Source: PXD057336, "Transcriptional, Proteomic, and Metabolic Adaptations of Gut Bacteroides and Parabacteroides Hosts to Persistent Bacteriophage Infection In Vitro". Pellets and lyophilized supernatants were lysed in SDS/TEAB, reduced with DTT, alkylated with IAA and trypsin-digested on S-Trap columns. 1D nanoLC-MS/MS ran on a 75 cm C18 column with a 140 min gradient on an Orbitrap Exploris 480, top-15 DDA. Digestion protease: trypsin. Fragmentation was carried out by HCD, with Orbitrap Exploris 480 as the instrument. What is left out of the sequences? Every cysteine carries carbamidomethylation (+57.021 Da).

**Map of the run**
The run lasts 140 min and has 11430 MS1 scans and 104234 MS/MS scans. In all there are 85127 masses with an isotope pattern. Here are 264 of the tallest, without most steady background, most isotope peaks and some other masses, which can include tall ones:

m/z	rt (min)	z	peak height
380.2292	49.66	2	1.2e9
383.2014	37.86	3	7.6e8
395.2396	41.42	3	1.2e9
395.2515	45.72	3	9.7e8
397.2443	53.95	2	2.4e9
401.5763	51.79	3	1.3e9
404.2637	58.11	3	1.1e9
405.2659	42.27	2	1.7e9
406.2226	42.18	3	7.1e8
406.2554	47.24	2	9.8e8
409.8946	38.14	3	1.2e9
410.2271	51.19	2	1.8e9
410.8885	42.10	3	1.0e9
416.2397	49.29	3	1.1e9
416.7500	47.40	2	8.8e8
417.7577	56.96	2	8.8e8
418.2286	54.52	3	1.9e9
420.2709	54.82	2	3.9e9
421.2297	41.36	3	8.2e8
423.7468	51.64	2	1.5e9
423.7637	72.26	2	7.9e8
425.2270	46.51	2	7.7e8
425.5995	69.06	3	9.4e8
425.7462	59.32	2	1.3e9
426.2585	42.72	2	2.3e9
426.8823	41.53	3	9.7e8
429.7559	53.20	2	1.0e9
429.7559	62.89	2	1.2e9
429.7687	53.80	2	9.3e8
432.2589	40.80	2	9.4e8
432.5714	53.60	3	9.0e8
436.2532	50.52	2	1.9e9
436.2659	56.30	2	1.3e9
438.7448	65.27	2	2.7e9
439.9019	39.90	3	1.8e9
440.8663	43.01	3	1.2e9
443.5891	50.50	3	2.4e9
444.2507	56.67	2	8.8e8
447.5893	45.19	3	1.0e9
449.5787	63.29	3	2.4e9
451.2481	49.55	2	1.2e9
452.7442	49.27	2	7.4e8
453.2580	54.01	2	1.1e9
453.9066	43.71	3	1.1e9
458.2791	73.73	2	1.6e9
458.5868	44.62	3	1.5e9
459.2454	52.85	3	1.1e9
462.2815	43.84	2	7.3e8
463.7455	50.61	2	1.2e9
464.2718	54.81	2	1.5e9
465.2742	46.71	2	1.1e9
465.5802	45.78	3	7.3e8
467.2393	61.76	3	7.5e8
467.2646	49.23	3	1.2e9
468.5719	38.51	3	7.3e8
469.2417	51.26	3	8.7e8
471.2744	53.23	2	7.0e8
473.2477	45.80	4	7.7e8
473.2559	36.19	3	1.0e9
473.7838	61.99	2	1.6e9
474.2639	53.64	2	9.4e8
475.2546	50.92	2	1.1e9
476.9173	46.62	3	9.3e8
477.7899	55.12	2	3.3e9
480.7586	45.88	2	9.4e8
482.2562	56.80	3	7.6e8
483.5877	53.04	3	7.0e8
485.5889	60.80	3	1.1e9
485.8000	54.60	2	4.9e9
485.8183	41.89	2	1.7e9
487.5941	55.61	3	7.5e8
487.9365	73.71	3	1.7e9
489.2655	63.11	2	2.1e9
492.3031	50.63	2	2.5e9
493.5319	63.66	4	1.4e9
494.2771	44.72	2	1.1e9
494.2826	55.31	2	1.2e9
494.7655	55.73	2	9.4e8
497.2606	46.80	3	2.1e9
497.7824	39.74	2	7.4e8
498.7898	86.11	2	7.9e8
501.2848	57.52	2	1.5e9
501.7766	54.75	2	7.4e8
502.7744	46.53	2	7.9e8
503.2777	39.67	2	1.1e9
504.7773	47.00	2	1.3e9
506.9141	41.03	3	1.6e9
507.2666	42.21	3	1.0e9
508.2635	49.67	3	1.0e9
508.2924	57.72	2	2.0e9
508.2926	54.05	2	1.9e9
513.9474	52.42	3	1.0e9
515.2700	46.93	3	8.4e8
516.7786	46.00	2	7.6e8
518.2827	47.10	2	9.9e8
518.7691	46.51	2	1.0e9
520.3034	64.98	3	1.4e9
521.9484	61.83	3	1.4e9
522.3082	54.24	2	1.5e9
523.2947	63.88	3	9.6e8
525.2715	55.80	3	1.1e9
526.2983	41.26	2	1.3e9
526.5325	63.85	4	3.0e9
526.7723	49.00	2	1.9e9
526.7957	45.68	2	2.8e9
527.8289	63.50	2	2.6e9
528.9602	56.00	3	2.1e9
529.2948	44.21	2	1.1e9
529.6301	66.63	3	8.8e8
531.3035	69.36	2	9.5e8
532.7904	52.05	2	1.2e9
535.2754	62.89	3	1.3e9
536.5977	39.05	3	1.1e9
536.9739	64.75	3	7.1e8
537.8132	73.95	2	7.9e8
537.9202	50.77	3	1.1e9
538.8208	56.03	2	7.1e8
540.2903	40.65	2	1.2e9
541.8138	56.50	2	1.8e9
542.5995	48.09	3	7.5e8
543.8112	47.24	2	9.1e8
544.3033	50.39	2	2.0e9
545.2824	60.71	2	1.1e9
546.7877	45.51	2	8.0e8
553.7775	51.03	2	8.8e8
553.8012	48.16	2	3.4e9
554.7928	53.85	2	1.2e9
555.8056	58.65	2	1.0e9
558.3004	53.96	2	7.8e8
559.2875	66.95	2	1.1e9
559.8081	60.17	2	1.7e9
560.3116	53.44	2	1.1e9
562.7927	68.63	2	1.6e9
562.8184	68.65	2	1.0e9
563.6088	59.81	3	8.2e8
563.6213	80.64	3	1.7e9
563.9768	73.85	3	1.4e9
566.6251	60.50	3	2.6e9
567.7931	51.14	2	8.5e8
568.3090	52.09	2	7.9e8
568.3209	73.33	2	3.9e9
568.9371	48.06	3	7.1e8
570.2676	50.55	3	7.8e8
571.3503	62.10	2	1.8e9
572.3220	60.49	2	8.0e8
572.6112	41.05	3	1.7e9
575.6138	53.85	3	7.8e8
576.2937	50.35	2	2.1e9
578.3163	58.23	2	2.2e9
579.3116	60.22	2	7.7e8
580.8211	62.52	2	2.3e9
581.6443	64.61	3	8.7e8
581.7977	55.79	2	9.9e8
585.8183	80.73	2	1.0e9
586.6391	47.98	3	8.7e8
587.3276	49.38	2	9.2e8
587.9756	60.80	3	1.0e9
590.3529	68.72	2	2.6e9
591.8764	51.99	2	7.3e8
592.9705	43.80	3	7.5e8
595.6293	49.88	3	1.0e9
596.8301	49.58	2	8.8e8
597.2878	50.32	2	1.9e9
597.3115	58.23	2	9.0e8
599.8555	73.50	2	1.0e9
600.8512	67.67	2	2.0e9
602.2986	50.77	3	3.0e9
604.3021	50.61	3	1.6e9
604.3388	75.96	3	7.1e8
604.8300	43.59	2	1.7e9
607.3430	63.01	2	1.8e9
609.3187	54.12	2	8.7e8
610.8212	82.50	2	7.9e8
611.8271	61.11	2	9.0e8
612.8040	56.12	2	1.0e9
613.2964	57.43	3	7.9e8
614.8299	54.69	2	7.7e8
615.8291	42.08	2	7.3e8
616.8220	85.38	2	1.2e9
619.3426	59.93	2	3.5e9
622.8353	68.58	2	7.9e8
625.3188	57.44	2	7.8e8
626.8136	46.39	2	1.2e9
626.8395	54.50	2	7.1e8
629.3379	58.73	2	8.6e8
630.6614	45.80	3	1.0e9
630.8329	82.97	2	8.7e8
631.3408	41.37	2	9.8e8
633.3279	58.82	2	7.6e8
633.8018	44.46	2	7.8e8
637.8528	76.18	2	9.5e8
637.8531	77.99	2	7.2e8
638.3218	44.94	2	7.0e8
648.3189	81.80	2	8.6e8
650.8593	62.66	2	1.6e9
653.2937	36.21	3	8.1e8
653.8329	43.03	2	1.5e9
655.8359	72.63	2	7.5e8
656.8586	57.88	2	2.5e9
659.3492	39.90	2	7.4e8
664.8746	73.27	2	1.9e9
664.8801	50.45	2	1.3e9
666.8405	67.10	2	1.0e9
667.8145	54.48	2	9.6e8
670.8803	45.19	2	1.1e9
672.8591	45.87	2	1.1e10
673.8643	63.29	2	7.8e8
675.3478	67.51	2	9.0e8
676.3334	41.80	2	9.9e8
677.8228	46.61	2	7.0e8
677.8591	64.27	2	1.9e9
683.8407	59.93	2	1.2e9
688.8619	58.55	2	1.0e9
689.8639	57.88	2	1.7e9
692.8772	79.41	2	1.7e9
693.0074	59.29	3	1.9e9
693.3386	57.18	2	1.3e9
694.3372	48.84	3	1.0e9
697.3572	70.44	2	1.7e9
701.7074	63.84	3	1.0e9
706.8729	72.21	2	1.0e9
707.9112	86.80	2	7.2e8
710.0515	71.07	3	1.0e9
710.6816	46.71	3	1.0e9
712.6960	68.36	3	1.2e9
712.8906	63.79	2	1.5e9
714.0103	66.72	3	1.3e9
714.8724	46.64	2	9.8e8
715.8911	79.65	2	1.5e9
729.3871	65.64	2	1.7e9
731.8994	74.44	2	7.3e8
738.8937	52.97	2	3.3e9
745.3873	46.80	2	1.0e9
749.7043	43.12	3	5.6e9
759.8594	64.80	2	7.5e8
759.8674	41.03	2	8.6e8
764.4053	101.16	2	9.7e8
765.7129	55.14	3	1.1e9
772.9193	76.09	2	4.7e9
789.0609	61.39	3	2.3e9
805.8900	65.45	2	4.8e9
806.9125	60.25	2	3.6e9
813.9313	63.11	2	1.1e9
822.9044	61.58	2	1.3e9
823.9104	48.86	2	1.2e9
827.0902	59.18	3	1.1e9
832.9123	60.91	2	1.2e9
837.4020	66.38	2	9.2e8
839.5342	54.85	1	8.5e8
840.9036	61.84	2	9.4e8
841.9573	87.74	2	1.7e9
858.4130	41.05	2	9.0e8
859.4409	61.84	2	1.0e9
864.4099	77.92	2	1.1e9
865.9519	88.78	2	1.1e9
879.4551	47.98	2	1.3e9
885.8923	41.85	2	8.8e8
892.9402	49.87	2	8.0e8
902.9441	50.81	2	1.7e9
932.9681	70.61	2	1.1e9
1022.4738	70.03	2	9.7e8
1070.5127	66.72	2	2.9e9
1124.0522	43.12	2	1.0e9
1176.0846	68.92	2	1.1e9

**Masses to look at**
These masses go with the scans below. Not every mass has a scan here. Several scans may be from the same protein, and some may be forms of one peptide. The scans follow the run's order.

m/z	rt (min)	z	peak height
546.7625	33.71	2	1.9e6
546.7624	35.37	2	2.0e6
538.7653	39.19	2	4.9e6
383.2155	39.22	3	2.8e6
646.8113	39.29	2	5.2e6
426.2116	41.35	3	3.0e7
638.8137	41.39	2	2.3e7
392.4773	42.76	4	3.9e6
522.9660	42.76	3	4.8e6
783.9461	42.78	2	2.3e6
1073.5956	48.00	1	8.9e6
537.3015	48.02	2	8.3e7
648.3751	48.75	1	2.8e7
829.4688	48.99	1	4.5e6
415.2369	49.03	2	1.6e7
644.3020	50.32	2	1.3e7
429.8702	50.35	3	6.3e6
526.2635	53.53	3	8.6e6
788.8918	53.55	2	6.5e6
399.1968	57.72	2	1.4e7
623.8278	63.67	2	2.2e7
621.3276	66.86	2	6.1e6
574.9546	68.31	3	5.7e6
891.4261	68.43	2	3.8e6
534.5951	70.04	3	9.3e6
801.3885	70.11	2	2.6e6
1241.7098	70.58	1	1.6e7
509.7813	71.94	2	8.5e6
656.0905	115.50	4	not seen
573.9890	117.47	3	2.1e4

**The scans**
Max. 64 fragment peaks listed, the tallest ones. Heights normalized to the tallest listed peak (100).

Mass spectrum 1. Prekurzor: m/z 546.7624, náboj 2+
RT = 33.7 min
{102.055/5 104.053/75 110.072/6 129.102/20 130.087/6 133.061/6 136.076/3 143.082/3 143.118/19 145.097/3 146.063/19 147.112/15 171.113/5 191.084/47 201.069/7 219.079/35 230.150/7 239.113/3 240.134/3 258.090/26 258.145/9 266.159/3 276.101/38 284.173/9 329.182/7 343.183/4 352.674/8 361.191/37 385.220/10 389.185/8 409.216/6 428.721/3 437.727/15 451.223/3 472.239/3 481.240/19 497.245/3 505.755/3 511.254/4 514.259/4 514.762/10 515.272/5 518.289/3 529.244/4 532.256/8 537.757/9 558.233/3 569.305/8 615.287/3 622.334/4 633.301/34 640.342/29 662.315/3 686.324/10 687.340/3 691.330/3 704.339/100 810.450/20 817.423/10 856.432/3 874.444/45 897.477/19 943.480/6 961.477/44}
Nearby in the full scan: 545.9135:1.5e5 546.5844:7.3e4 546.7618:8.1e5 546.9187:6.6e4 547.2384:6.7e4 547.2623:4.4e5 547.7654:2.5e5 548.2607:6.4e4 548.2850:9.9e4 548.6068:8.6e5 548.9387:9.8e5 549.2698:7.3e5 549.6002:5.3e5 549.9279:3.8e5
Matched peaks:
ion	m/z
y1 +K	147.11
y2 +H	284.17
y3 +T	385.22
y4 +M(+15.99)	532.26
y5 +T	633.30
y6 +A	704.34
y6++	352.67
y7 +I	817.42
y7++	409.22
y8 +G	874.44
y8++	437.73
y9 +S	961.48
y9++	481.24
b2 +MS	219.08
b3 +G	276.10
b4 +I	389.19
y1-H2O	129.10
y1-NH3	130.09
y2-H2O	266.16
y5-CH4SO	569.31
y5-H2O	615.29
y6-CH4SO	640.34
y6-H2O	686.32
y8-CH4SO	810.45
y8-H2O	856.43
y8-H2O++	428.72
y9-CH4SO	897.48
y9-H2O++	472.24
b2-H2O	201.07
b3-H2O	258.09
a2	191.08
a4	361.19
precursor-CH4SO++	514.76
precursor-H2O++	537.76
int GI-CO	143.12
int GI	171.11
int TH	239.11
int SGI-H2O	240.13
int SGI	258.15
int SGIA	329.18
M immonium	104.05
H immonium	110.07
ID: MSGIATM(+15.99)THK
Conf.: confident
Source protein: Probable nicotinate-nucleotide pyrophosphorylase [carboxylating] (nadC, A0A6N2W0R6, Bacteroides intestinalis)

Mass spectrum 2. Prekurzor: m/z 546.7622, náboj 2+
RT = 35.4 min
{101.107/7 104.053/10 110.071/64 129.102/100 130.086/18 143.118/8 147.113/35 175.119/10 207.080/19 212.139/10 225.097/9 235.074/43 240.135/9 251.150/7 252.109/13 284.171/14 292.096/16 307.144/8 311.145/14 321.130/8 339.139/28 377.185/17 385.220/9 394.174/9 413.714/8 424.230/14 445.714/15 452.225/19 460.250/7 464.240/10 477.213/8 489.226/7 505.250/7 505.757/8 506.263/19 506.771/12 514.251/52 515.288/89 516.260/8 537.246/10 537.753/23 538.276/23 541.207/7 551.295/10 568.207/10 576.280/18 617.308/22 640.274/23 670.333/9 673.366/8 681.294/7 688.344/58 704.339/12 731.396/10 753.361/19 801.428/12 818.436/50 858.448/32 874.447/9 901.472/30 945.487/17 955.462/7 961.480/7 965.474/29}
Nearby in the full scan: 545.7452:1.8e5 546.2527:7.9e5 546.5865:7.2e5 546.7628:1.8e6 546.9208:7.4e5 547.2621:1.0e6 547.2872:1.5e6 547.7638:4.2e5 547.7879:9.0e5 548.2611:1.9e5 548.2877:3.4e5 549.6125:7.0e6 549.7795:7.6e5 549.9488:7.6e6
Same precursor as scan 1, but 2 min later. A modification may sit on another residue here, which would move the fragments between the two sites. The peaks in common include scan 1's y1, y2 and y3.
Matched peaks:
ion	m/z
y1 +K	147.11
y2 +H	284.17
y3 +T	385.22
y4 +M	516.26
y5 +T	617.31
y6 +A	688.34
y7 +I	801.43
y8 +G	858.45
y9 +S	945.49
b2 +M(+15.99)S	235.07
b3 +G	292.10
y1-H2O	129.10
y1-NH3	130.09
y6-H2O	670.33
y9-H2O++	464.24
a2	207.08
precursor-H2O++	537.75
K immonium	101.11
M immonium	104.05
H immonium	110.07
ID: M(+15.99)SGIATMTHK
Conf.: confident
Source protein: Probable nicotinate-nucleotide pyrophosphorylase [carboxylating] (nadC, A0A6N2W0R6, Bacteroides intestinalis)

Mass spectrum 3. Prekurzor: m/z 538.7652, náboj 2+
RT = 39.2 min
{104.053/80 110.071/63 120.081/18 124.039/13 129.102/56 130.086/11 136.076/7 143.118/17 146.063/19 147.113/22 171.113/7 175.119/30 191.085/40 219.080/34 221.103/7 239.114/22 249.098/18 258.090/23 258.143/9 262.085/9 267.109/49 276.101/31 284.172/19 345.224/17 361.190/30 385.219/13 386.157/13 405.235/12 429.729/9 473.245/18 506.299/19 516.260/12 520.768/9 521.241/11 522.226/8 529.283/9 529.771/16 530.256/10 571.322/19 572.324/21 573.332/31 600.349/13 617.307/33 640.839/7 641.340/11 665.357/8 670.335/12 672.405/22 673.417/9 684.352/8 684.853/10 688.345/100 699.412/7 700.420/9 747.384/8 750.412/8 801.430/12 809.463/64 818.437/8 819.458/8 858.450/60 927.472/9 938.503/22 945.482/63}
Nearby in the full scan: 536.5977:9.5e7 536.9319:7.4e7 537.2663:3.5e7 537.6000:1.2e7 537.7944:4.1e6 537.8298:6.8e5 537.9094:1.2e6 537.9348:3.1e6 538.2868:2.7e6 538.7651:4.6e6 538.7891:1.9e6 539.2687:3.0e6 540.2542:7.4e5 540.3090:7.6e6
Compared with scan 2, this peptide measures about 15.99 Da lighter. Shared peaks include scan 2's y2, y3, y4, y5, y6, y7, y8 and y9. Shifted by that mass: that scan's b2 to 219.08, b3 to 276.10.
Matched peaks:
ion	m/z
y1 +K	147.11
y2 +H	284.17
y3 +T	385.22
y4 +M	516.26
y5 +T	617.31
y6 +A	688.35
y7 +I	801.43
y8 +G	858.45
y8++	429.73
y9 +S	945.48
y9++	473.25
b2 +MS	219.08
b3 +G	276.10
y1-H2O	129.10
y1-NH3	130.09
y6-H2O	670.34
y9-H2O	927.47
b3-H2O	258.09
a2	191.09
precursor-NH3++	530.26
int GI-CO	143.12
int GI	171.11
int TH-H2O	221.10
int TH	239.11
int SGI	258.14
M immonium	104.05
H immonium	110.07
ID: MSGIATMTHK
Conf.: confident
Source protein: Probable nicotinate-nucleotide pyrophosphorylase [carboxylating] (nadC, A0A6N2W0R6, Bacteroides intestinalis)

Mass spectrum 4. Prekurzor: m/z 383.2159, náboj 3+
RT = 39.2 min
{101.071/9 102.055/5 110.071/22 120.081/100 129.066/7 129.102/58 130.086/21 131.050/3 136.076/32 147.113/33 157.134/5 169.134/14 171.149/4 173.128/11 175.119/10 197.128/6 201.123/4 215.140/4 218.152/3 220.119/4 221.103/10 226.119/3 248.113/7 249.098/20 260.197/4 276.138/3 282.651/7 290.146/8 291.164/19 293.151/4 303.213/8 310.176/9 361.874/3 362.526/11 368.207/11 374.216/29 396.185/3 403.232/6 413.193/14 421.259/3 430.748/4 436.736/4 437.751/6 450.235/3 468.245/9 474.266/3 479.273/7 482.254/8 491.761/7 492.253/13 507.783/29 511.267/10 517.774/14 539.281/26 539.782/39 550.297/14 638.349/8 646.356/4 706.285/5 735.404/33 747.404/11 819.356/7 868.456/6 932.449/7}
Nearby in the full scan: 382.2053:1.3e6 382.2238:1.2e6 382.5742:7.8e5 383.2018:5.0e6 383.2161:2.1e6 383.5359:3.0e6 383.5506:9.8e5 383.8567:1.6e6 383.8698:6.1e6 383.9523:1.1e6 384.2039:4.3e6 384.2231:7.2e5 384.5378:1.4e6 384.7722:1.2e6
Matched peaks:
ion	m/z
y1 +R	175.12
y2 +K	303.21
y5 +EVD	646.36
y6 +T	747.40
y7++ +I	430.75
y8++ +S	474.27
y9++ +S	517.77
b2 +IS	201.12
a2	173.13
E immonium	102.06
ID: ISSITEVDKR
Conf.: fairly confident
Source protein: histidine kinase (DWZ32_15210, A0AB37M6Y2, Bacteroides intestinalis)
Probable second peptide in the scan: FQHPVAGTYK/3 at m/z 383.20, with y1 147.11, y2 310.18, b3 413.19, y4 468.25, y5 539.28, y6 638.35, y7 735.40

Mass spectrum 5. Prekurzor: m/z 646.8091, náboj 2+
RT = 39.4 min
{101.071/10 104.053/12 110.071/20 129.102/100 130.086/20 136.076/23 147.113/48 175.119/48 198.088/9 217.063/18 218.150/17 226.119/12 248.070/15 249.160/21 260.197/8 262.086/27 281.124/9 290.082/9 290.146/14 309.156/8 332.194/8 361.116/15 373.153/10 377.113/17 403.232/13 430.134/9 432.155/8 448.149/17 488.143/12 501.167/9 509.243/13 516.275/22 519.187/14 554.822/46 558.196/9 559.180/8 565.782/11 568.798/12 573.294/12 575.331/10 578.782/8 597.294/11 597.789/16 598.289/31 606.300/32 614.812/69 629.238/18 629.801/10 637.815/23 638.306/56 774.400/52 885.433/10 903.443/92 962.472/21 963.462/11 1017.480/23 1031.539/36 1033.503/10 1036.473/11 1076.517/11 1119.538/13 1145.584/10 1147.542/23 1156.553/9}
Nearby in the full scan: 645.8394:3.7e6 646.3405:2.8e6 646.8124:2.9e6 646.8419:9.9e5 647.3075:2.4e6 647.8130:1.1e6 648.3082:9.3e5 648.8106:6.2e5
Matched peaks:
ion	m/z
y1 +R	175.12
y2 +D	290.15
y3 +I	403.23
y6 +EEL	774.40
y7 +E	903.44
y8 +K	1031.54
y8++	516.28
y9 +N	1145.58
y9++	573.29
b2 +M(+15.99)N	262.09
y7-H2O	885.43
b2-CH4SO	198.09
b3-NH3	373.15
precursor-CH4SO++	614.81
M immonium	104.05
ID: M(+15.99)NKEEELIDR
Conf.: confident
Source protein: Probable nicotinate-nucleotide pyrophosphorylase [carboxylating] (nadC, A0A6N2W0R6, Bacteroides intestinalis)
Probable second peptide in the scan: RFSALSANDNAK/2 at m/z 647.33, with y1 147.11, y2 218.15, y3 332.19, b5 575.33, b9 962.47, b10 1076.52

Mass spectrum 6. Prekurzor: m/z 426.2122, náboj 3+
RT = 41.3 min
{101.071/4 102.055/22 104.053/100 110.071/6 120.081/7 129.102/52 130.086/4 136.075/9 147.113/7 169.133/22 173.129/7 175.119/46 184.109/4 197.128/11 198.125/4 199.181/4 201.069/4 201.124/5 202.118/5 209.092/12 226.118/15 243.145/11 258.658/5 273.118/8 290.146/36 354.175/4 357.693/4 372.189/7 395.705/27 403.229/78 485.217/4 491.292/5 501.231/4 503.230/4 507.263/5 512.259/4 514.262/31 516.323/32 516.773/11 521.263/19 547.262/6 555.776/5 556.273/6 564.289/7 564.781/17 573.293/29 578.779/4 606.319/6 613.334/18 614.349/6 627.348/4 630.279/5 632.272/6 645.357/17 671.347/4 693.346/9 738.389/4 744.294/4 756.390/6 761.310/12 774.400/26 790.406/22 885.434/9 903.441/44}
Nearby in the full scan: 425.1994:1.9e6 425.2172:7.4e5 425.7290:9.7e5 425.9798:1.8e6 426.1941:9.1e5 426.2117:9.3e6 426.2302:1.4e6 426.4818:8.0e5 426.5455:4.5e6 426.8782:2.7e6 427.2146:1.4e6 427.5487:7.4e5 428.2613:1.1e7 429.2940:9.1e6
Relative to scan 5, the neutral mass is about 15.99 Da lighter. Recurring here: that scan's y1, y2, y3, y6, y7 and y9++.
Matched peaks:
ion	m/z
y1 +R	175.12
y2 +D	290.15
y3 +I	403.23
y3++	202.12
y4++ +L	258.66
y5 +E	645.36
y6 +E	774.40
y7 +E	903.44
y9++ +NK	573.29
b4	503.23
b5 +E	632.27
b6 +E	761.31
y2-NH3	273.12
y5-H2O	627.35
y6-H2O	756.39
y7-H2O	885.43
y8-H2O++	507.26
y9-H2O++	564.29
y9-NH3++	564.78
b4-H2O	485.22
int NK	243.15
int NKE-H2O	354.18
int NKE	372.19
int NKEE	501.23
E immonium	102.06
M immonium	104.05
ID: MNKEEELIDR
Conf.: confident
Source protein: Probable nicotinate-nucleotide pyrophosphorylase [carboxylating] (nadC, A0A6N2W0R6, Bacteroides intestinalis)

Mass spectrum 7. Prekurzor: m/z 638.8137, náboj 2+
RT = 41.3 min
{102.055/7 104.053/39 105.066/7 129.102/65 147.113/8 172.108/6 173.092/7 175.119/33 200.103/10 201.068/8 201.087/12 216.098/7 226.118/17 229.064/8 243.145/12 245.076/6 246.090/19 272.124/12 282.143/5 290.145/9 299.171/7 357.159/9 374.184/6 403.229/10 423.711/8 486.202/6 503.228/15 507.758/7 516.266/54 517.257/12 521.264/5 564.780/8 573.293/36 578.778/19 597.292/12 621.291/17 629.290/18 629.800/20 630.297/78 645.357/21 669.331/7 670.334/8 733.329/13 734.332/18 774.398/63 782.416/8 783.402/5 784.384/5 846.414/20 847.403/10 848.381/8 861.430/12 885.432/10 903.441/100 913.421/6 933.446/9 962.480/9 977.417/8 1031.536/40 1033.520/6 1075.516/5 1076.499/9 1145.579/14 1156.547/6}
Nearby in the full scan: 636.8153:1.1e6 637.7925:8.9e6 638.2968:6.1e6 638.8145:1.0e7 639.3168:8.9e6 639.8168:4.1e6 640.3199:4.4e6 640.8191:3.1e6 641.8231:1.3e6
The same neutral mass as scan 6, in a different charge state and at about the same time. The peaks in common include that scan's b4, y1, y2, y3, y5, y6, y7 and y9++.
Matched peaks:
ion	m/z
y1 +R	175.12
y2 +D	290.15
y3 +I	403.23
y5 +EL	645.36
y6 +E	774.40
y7 +E	903.44
y8 +K	1031.54
y8++	516.27
y9 +N	1145.58
y9++	573.29
b2 +MN	246.09
b3 +K	374.18
b4 +E	503.23
y7-H2O	885.43
y8-NH3++	507.76
y9-NH3++	564.78
b2-NH3	229.06
b3-NH3	357.16
b4-NH3	486.20
precursor-NH3++	630.30
int NK	243.15
E immonium	102.06
M immonium	104.05
ID: MNKEEELIDR
Conf.: confident
Source protein: Probable nicotinate-nucleotide pyrophosphorylase [carboxylating] (nadC, A0A6N2W0R6, Bacteroides intestinalis)

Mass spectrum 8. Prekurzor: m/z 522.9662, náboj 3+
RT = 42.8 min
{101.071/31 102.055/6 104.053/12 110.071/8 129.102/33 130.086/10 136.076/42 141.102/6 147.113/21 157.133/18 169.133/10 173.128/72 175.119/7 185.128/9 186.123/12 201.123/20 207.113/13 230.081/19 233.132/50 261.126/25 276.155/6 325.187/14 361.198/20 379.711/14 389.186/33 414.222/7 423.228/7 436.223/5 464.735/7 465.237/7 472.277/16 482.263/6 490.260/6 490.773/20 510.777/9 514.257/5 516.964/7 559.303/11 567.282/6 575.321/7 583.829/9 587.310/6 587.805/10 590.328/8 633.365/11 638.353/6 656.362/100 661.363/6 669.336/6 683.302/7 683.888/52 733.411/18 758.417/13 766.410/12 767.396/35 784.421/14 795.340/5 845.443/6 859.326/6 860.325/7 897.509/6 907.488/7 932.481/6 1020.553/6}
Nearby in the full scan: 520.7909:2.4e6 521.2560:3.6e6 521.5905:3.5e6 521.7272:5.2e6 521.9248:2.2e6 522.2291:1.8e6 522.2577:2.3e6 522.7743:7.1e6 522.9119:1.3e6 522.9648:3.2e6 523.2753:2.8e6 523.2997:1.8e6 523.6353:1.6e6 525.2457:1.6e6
Matched peaks:
ion	m/z
y1 +K	147.11
y10++	583.83
y11++ +V	633.37
y12++ +T	683.89
b2 +SL	201.12
y1-H2O	129.10
y1-NH3	130.09
y10-NH3++	575.32
a2	173.13
precursor-H2O+++	516.96
Q immonium	101.07
E immonium	102.06
H immonium	110.07
ID: SLTVQEHSKPISIK
Conf.: fairly confident
Source protein: histidine kinase (DWZ32_15210, A0AB37M6Y2, Bacteroides intestinalis)
Probable second peptide in the scan: M(+15.99)LQPSPVEK/2 at m/z 522.77, with b2 261.13, y2 276.16, b3 389.19, y4 472.28, y6 656.36, y7 784.42, y8 897.51

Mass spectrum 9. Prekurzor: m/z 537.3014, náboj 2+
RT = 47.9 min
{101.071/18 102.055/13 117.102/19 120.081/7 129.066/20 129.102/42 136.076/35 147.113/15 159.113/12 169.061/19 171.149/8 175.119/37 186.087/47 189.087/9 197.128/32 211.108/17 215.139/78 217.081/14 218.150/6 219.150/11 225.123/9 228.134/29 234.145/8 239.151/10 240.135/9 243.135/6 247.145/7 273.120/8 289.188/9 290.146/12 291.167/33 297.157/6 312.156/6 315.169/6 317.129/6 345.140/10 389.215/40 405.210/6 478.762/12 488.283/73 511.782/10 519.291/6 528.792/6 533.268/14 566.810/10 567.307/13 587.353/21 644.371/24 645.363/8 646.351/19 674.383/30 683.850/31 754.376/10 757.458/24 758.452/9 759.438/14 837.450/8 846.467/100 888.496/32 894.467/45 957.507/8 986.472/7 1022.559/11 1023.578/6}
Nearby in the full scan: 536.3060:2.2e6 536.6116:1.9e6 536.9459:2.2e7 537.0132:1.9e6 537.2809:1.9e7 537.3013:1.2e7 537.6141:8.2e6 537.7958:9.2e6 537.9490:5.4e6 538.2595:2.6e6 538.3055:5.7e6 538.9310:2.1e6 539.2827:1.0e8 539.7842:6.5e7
Matched peaks:
ion	m/z
y1 +R	175.12
y3 +TE	405.21
y4 +Q	533.27
y5 +L	646.35
y6 +L	759.44
y7 +S	846.47
b2 +VQ	228.13
b3 +S	315.17
y8-NH3	957.51
y8-H2O++	478.76
b2-NH3	211.11
b3-H2O	297.16
precursor-NH3++	528.79
Q immonium	101.07
E immonium	102.06
ID: VQSLLQTER
Conf.: confident
Source protein: Probable nicotinate-nucleotide pyrophosphorylase [carboxylating] (nadC, A0A6N2W0R6, Bacteroides intestinalis)
Probable second peptide in the scan: EISEQKGYSVVVDR/3 at m/z 536.94, with b2 243.14, y2 290.15, y3 389.22, y4 488.28, y5 587.35, y6 674.38, y7 837.45, y8 894.47, y9 1022.56

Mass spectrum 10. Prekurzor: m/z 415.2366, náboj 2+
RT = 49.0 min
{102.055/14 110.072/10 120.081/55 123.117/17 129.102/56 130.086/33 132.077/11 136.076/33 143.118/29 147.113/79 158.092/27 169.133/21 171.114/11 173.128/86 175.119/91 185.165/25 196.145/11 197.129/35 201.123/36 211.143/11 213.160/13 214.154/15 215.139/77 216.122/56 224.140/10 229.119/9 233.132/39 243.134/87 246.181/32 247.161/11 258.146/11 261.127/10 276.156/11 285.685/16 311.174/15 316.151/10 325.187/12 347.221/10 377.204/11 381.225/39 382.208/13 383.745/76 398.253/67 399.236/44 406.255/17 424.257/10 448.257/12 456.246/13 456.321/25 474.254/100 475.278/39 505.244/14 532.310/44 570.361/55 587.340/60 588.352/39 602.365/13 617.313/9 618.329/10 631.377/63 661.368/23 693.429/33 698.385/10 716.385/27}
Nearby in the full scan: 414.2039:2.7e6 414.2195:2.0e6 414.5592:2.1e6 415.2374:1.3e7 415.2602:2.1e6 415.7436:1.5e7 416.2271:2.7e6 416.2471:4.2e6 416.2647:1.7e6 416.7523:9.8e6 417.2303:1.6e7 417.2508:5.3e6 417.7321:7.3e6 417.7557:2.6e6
Matched peaks:
ion	m/z
y1 +K	147.11
y2 +E	276.16
y3 +T	377.20
y4 +P	474.25
y5 +I	587.34
y6 +E	716.39
b2 +LE	243.13
y1-H2O	129.10
y1-NH3	130.09
y2-H2O	258.15
y4-H2O	456.25
y4-NH3++	229.12
y6-H2O	698.39
a2	215.14
E immonium	102.06
ID: LEIPTEK
Conf.: confident
Source protein: Beta-ketoacyl-[acyl-carrier-protein] synthase III (fabH, A0AAQ0LRZ4, Bacteroides intestinalis)

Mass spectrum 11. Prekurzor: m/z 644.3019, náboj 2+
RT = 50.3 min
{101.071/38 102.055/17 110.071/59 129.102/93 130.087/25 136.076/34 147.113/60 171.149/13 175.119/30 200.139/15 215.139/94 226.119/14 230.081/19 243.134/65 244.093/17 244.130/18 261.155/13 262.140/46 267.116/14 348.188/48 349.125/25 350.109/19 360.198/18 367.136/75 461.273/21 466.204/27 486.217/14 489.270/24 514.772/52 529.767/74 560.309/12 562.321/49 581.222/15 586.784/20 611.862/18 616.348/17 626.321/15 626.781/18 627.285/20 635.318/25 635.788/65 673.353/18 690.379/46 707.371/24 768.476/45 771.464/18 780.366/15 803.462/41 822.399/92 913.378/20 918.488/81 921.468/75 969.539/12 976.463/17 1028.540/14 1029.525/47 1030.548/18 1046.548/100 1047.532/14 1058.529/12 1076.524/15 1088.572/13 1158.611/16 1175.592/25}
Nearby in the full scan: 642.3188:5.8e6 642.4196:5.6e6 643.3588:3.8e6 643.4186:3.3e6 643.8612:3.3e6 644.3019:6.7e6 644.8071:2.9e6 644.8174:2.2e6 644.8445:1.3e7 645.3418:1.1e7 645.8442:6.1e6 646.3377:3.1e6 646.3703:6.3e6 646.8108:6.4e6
Matched peaks:
ion	m/z
y1 +K	147.11
y2 +D	262.14
y5 +GGI	489.27
y6 +A	560.31
y7 +F	707.37
y8 +D	822.40
y9 +V	921.47
y10 +H	1058.53
y10++	529.77
y11++ +N	586.78
b3 +DNH	367.14
b4 +V	466.20
b9	913.38
y1-H2O	129.10
y1-NH3	130.09
y2-H2O	244.13
b3-H2O	349.13
b3-NH3	350.11
precursor-NH3++	635.79
H immonium	110.07
ID: DNHVDFAGGIDK
Conf.: confident
Source protein: Probable nicotinate-nucleotide pyrophosphorylase [carboxylating] (nadC, A0A6N2W0R6, Bacteroides intestinalis)
Probable second peptide in the scan: LEQDLQTLSNK/2 at m/z 644.84, with b2 243.13, y2 261.16, y3 348.19, y4 461.27, b4 486.22, y5 562.32, y6 690.38, y7 803.46, y8 918.49, y9 1046.55, y10 1175.59

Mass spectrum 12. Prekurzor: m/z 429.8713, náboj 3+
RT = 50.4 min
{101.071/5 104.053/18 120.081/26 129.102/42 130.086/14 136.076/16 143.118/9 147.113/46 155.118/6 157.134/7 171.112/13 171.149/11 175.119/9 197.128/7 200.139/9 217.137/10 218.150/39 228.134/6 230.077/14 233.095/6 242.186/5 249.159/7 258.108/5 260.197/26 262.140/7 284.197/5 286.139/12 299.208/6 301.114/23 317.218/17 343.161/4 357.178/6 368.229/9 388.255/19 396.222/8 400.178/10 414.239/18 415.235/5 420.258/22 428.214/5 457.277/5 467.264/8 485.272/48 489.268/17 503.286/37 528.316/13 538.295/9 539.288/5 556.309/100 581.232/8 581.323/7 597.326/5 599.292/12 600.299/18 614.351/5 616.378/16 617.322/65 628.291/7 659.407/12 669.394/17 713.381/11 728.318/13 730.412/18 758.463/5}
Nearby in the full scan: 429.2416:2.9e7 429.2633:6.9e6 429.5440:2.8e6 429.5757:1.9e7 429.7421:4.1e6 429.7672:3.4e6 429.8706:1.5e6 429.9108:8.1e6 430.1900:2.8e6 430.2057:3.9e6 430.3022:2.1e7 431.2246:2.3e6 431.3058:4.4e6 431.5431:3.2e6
Same neutral mass as scan 11, at another charge and at about the same time. Recurring here: scan 11's y1, y2 and y5.
Matched peaks:
ion	m/z
y1 +K	147.11
y2 +D	262.14
y5 +GGI	489.27
b2 +DN	230.08
b5 +HVD	581.23
b7++ +FA	400.18
y1-H2O	129.10
y1-NH3	130.09
y4-H2O	414.24
F immonium	120.08
ID: DNHVDFAGGIDK
Conf.: fairly confident
Source protein: Probable nicotinate-nucleotide pyrophosphorylase [carboxylating] (nadC, A0A6N2W0R6, Bacteroides intestinalis)
Probable second peptide in the scan: KGLDAALNDAVAK/3 at m/z 429.24, with y2 218.15, b3 299.21, y3 317.22, y4 388.26, b5 485.27, y5 503.29, b6 556.31, y6 617.32, b7 669.39, y7 730.41

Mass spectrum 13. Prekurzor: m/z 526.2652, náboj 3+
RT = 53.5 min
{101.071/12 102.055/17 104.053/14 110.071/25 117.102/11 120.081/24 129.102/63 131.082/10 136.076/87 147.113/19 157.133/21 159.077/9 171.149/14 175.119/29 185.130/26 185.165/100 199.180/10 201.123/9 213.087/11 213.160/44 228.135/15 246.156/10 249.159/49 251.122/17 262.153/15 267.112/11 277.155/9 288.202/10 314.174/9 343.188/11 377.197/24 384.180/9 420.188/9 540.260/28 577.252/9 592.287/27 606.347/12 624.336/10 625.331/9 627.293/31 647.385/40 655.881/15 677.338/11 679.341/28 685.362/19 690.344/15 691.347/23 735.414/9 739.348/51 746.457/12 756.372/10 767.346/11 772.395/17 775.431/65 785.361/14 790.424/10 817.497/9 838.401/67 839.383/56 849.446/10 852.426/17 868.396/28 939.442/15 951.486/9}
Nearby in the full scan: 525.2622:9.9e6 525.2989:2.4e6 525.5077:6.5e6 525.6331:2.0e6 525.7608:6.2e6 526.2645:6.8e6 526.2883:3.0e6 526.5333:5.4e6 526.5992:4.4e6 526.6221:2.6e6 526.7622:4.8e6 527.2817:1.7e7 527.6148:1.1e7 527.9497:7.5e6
Matched peaks:
ion	m/z
y1 +R	175.12
y2 +A	246.16
y3 +M	377.20
y4 +Y	540.26
y5 +S	627.29
y7 +GT	785.36
b6	679.34
b8 +LG	849.45
y7-H2O	767.35
y7-H2O++	384.18
a2	199.18
int GLG	228.14
E immonium	102.06
M immonium	104.05
H immonium	110.07
Y immonium	136.08
ID: ILHEEGLGTSYMAR
Conf.: confident
Source protein: Beta-ketoacyl-[acyl-carrier-protein] synthase III (fabH, A0AAQ0LRZ4, Bacteroides intestinalis)

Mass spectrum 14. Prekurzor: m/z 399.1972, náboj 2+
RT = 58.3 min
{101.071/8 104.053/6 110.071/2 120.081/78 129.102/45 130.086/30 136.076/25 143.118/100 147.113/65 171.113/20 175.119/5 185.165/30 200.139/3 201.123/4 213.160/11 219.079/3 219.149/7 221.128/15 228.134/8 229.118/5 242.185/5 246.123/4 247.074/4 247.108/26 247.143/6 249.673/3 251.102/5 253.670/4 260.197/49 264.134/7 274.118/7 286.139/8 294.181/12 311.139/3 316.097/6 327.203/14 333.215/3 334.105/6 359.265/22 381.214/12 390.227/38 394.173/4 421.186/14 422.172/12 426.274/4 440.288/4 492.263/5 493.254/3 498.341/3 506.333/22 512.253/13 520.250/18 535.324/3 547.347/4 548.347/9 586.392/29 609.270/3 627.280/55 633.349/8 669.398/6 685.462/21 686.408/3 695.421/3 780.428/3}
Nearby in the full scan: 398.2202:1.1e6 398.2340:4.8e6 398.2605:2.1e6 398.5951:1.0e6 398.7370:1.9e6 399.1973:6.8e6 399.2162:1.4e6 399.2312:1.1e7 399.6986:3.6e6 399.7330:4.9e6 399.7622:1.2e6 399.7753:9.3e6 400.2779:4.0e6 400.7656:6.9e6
Matched peaks:
ion	m/z
y1 +K	147.11
y2 +F	294.18
y3 +S	381.21
y4 +M	512.25
y5 +D	627.28
b2 +GL	171.11
b3 +D	286.14
y1-H2O	129.10
y1-NH3	130.09
y5-H2O	609.27
a2	143.12
int LD-CO	201.12
int MS	219.08
int LD	229.12
int DM	247.07
int DMS-H2O	316.10
int DMS	334.11
M immonium	104.05
F immonium	120.08
ID: GLDMSFK
Conf.: confident
Source protein: Probable nicotinate-nucleotide pyrophosphorylase [carboxylating] (nadC, A0A6N2W0R6, Bacteroides intestinalis)

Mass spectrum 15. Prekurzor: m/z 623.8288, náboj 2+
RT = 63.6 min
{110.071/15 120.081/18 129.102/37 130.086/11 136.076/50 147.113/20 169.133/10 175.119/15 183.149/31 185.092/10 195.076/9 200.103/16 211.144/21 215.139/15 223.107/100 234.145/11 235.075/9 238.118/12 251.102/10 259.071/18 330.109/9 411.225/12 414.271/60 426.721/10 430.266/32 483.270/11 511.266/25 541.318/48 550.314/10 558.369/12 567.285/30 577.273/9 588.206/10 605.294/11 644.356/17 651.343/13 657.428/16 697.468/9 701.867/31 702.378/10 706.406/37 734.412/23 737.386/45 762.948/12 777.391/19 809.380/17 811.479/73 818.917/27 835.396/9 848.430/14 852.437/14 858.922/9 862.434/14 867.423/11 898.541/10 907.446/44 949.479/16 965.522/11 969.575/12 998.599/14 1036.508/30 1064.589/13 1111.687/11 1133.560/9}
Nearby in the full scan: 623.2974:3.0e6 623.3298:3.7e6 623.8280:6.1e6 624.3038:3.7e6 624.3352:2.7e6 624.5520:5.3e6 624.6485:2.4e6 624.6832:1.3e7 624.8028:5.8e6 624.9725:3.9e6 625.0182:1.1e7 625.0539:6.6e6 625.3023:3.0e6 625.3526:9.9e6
Matched peaks:
ion	m/z
y1 +R	175.12
y4 +LCE	577.27
y6 +SI	777.39
y7 +A	848.43
y8 +T	949.48
y9 +S	1036.51
y10 +P	1133.56
y10++	567.29
b2 +LP	211.14
a2	183.15
ID: LPSTASILCER
Conf.: fairly confident
Source protein: Beta-ketoacyl-[acyl-carrier-protein] synthase III (fabH, A0AAQ0LRZ4, Bacteroides intestinalis)

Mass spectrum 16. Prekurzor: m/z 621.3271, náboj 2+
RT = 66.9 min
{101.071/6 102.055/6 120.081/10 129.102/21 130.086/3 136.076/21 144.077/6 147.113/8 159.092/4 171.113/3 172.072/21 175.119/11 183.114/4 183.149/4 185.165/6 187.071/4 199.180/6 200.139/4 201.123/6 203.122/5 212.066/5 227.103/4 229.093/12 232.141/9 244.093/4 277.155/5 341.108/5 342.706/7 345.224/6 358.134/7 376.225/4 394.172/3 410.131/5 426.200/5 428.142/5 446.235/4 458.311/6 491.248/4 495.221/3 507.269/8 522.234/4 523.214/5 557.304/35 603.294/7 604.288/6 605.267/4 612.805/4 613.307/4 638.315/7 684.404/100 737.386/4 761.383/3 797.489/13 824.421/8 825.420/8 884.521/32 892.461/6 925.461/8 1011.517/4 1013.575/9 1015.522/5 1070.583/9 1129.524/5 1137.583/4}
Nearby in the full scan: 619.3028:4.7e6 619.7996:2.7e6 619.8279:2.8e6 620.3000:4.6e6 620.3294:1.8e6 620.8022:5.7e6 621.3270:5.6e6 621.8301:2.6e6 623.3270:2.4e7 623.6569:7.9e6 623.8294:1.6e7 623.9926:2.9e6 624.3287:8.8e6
Matched peaks:
ion	m/z
y1 +R	175.12
y2 +G	232.14
y3 +I	345.22
y4 +I	458.31
y6 +PE	684.40
y6++	342.71
y7 +L	797.49
y8 +S	884.52
y10 +GE	1070.58
b2 +NG	172.07
b3 +G	229.09
b4 +E	358.13
b3-NH3	212.07
b4-NH3	341.11
b5-NH3	428.14
a2	144.08
int IG	171.11
int SL-H2O	183.11
int GE	187.07
int SL	201.12
int PE	227.10
int GGE	244.09
E immonium	102.06
ID: NGGESLPEIIGR
Conf.: confident
Source protein: Carbon starvation protein CstA (HMPREF2531_00462, A0A139LU45, Bacteroides intestinalis)

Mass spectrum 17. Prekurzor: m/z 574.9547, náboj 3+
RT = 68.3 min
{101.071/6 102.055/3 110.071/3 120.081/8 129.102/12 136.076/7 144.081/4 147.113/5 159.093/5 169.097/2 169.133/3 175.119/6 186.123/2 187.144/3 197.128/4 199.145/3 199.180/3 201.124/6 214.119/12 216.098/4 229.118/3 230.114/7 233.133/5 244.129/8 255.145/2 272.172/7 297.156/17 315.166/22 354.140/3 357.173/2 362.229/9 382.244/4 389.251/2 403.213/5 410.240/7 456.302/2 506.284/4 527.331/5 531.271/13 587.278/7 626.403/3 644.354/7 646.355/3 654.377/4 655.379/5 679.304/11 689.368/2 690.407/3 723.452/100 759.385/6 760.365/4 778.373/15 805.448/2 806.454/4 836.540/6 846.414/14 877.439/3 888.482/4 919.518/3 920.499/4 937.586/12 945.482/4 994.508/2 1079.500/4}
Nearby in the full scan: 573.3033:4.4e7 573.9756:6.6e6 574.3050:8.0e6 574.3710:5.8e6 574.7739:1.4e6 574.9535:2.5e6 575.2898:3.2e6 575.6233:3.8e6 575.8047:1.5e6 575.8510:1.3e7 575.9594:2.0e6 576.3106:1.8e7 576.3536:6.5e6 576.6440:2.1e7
Matched peaks:
ion	m/z
y1 +R	175.12
y2 +P	272.17
y3 +M	403.21
y4 +Q	531.27
y5 +I	644.35
y6 +D	759.39
y7 +S	846.41
y8 +V	945.48
b3 +ESH	354.14
b6 +PDI	679.30
b7 +V	778.37
b8 +V	877.44
b10 +SD	1079.50
y2-NH3	255.15
b7-H2O	760.37
a1	102.06
Q immonium	101.07
H immonium	110.07
ID: ESHPDIVVSDIQMPR
Conf.: confident
Source protein: histidine kinase (DWZ32_15210, A0AB37M6Y2, Bacteroides intestinalis)
Probable second peptide in the scan: VNTLPVAAIPR/2 at m/z 575.85, with b2 214.12, b3 315.17, y5 527.33, y6 626.40, y7 723.45, y8 836.54, y9 937.59

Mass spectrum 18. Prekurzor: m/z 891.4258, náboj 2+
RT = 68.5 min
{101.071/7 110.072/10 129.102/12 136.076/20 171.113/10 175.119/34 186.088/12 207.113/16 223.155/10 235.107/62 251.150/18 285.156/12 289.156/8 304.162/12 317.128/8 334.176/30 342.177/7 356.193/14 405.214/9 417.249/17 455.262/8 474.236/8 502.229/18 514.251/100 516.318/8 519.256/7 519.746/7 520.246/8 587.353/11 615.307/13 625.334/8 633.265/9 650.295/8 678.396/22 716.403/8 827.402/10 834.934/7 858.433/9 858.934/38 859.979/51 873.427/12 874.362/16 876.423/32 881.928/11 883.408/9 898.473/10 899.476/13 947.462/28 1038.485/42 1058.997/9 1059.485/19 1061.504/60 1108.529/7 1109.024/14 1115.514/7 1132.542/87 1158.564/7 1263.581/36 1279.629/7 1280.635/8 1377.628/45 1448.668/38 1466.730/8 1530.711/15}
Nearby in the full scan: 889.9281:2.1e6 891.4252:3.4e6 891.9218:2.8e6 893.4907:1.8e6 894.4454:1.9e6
Matched peaks:
ion	m/z
y1 +R	175.12
y2 +E	304.16
y3 +I	417.25
y4 +V	516.32
y5 +A	587.35
y6 +E	716.40
y7 +C	876.42
y8 +A	947.46
y8++	474.24
y9 +N	1061.50
y10 +A	1132.54
y11 +M	1263.58
y12 +N	1377.63
y13 +A	1448.67
b2 +YA	235.11
b3 +V	334.18
b4 +A	405.21
b5 +N	519.26
b6 +M	650.30
y10-NH3	1115.51
y14-NH3	1530.71
b5-NH3	502.23
b6-NH3	633.27
a2	207.11
int AV	171.11
int AN	186.09
int VAN	285.16
int ANM	317.13
int AVAN	356.19
Y immonium	136.08
ID: YAVANMANACEAVIER
Conf.: fairly confident
Source protein: Beta-ketoacyl-[acyl-carrier-protein] synthase III (fabH, A0AAQ0LRZ4, Bacteroides intestinalis)

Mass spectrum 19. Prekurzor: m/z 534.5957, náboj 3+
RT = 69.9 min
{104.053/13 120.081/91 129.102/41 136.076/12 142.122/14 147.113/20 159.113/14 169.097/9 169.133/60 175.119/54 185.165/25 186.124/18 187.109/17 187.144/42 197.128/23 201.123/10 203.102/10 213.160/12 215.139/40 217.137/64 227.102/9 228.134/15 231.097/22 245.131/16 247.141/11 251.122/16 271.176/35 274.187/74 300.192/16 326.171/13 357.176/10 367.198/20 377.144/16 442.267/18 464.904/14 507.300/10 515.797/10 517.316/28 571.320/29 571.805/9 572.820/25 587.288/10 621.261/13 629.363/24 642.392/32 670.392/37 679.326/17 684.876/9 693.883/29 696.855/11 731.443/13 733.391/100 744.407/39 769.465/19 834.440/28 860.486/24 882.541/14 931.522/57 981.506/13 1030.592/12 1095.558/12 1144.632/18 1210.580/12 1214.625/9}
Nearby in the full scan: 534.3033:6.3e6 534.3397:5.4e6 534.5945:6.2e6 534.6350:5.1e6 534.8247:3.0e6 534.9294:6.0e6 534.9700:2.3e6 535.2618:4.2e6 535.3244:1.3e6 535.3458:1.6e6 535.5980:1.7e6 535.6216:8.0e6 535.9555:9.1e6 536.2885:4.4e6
Matched peaks:
ion	m/z
y1 +K	147.11
y4 +MTK	507.30
y6 +PE	733.39
y6++	367.20
y7 +T	834.44
y8 +F	981.51
y9 +N	1095.56
y10 +D	1210.58
y11++ +F	679.33
b2 +IM	245.13
b5 +FDN	621.26
y1-H2O	129.10
a2	217.14
int FDN	377.14
int PEMTK	587.29
M immonium	104.05
F immonium	120.08
ID: IMFDNFTPEMTKK
Conf.: confident
Source protein: Probable nicotinate-nucleotide pyrophosphorylase [carboxylating] (nadC, A0A6N2W0R6, Bacteroides intestinalis)
Probable second peptide in the scan: ITEINVAETLKDVR/3 at m/z 534.30, with y1 175.12, b2 215.14, y2 274.19, y6 731.44, y7 860.49, y8 931.52, y9 1030.59, y10 1144.63

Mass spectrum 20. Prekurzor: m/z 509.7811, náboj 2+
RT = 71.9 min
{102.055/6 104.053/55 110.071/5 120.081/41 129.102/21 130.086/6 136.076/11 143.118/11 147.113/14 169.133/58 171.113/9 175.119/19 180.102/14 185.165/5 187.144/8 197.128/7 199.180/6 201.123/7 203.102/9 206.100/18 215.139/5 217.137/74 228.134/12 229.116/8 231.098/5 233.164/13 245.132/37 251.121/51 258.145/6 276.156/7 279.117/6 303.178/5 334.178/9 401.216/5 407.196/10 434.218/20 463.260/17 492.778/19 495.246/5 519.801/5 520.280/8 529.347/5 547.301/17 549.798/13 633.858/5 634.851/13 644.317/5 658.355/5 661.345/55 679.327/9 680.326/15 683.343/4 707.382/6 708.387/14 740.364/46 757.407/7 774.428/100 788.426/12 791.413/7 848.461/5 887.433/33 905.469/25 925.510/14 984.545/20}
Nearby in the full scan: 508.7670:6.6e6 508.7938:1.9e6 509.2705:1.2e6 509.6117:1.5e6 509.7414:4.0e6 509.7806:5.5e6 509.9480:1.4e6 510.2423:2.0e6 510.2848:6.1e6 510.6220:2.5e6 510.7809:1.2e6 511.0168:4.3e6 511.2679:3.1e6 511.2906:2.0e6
Matched peaks:
ion	m/z
y1 +R	175.12
y2 +Q	303.18
y3 +M	434.22
y4 +I	547.30
y5 +N	661.35
y6 +L	774.43
y7 +M	905.47
b2 +LM	245.13
y5-NH3	644.32
y6-NH3	757.41
a2	217.14
M immonium	104.05
ID: LMLNIMQR
Conf.: confident
Source protein: Probable nicotinate-nucleotide pyrophosphorylase [carboxylating] (nadC, A0A6N2W0R6, Bacteroides intestinalis)
Probable second peptide in the scan: MFGYLMEK/2 at m/z 509.74, with y1 147.11, y2 276.16, b2 279.12, y3 407.20, y4 520.28, y5 683.34, y6 740.36, y7 887.43

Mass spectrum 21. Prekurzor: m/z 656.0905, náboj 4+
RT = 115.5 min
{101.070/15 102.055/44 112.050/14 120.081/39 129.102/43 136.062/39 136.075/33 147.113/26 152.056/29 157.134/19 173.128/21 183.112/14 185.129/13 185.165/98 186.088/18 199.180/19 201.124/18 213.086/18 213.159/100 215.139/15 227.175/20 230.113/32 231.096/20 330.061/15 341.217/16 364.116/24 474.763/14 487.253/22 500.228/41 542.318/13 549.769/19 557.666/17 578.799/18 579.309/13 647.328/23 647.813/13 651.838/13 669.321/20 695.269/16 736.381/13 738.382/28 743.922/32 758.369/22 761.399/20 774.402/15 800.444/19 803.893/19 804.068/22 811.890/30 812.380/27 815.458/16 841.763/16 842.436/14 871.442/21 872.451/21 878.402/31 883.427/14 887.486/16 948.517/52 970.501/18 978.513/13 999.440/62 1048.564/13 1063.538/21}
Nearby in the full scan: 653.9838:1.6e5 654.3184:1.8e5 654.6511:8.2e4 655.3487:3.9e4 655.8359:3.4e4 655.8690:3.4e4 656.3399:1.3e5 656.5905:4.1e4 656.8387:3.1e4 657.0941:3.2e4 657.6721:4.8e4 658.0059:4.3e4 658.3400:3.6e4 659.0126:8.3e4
Matched peaks: no assignments
ID: not identified

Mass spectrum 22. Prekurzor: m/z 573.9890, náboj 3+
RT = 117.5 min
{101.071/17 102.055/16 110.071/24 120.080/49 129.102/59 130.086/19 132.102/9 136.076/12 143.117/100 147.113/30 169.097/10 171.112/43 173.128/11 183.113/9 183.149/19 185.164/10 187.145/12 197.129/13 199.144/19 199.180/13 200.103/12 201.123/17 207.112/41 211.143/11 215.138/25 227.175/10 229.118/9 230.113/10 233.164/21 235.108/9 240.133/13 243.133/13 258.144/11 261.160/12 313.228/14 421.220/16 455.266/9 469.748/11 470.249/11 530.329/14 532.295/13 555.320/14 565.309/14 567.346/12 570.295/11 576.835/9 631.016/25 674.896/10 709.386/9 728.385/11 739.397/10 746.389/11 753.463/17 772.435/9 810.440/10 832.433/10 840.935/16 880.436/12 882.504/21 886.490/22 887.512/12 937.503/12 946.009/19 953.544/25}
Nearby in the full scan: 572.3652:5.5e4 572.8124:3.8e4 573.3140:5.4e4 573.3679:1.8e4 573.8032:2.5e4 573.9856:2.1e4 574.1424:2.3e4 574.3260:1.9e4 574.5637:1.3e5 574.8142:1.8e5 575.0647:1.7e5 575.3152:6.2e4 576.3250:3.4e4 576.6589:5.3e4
Matched peaks: no assignments
ID: unidentified

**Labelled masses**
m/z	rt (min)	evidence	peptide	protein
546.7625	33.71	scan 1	MSGIATM(+15.99)THK	nadC
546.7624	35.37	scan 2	M(+15.99)SGIATMTHK	nadC
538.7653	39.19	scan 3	MSGIATMTHK	nadC
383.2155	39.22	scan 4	ISSITEVDKR	histidine kinase (A0AB37M6Y2)
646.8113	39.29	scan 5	M(+15.99)NKEEELIDR	nadC
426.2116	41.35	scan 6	MNKEEELIDR	nadC
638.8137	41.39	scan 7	MNKEEELIDR	nadC
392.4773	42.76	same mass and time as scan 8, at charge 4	SLTVQEHSKPISIK	histidine kinase (A0AB37M6Y2)
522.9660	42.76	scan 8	SLTVQEHSKPISIK	histidine kinase (A0AB37M6Y2)
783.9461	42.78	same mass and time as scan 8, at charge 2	SLTVQEHSKPISIK	histidine kinase (A0AB37M6Y2)
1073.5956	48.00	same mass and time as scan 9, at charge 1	VQSLLQTER	nadC
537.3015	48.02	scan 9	VQSLLQTER	nadC
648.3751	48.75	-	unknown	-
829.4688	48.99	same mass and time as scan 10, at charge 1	LEIPTEK	fabH
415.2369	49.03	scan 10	LEIPTEK	fabH
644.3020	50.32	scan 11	DNHVDFAGGIDK	nadC
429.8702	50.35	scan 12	DNHVDFAGGIDK	nadC
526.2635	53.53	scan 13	ILHEEGLGTSYMAR	fabH
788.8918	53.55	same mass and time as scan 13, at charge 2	ILHEEGLGTSYMAR	fabH
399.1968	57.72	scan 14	GLDMSFK	nadC
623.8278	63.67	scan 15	LPSTASILCER	fabH
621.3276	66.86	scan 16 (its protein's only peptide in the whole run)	NGGESLPEIIGR	Carbon starvation protein CstA (A0A139LU45) (rests on one peptide)
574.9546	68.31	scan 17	ESHPDIVVSDIQMPR	histidine kinase (A0AB37M6Y2)
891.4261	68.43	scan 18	YAVANMANACEAVIER	fabH
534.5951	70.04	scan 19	IMFDNFTPEMTKK	nadC
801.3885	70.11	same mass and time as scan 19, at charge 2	IMFDNFTPEMTKK	nadC
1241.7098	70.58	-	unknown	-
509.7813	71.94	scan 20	LMLNIMQR	nadC
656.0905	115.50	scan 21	unknown	-
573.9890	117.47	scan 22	unknown	-

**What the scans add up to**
- Scans 1, 2, 3, 5, 6, 7, 9, 11, 12, 14, 19 and 20: 7 peptides of Probable nicotinate-nucleotide pyrophosphorylase [carboxylating] (nadC, A0A6N2W0R6, Bacteroides intestinalis). These scans cover residues 1-10, 91-117, 167-178, 218-230 and 274-280 of its 282 residues.
- Scans 4, 8 and 17: 3 peptides of histidine kinase (DWZ32_15210, A0AB37M6Y2, Bacteroides intestinalis). These scans cover residues 382-391, 658-671 and 1092-1106 of its 1302 residues.
- Scans 10, 13, 15 and 18: 4 peptides of Beta-ketoacyl-[acyl-carrier-protein] synthase III (fabH, A0AAQ0LRZ4, Bacteroides intestinalis). These scans cover residues 47-60, 91-101, 227-242 and 270-276 of its 335 residues.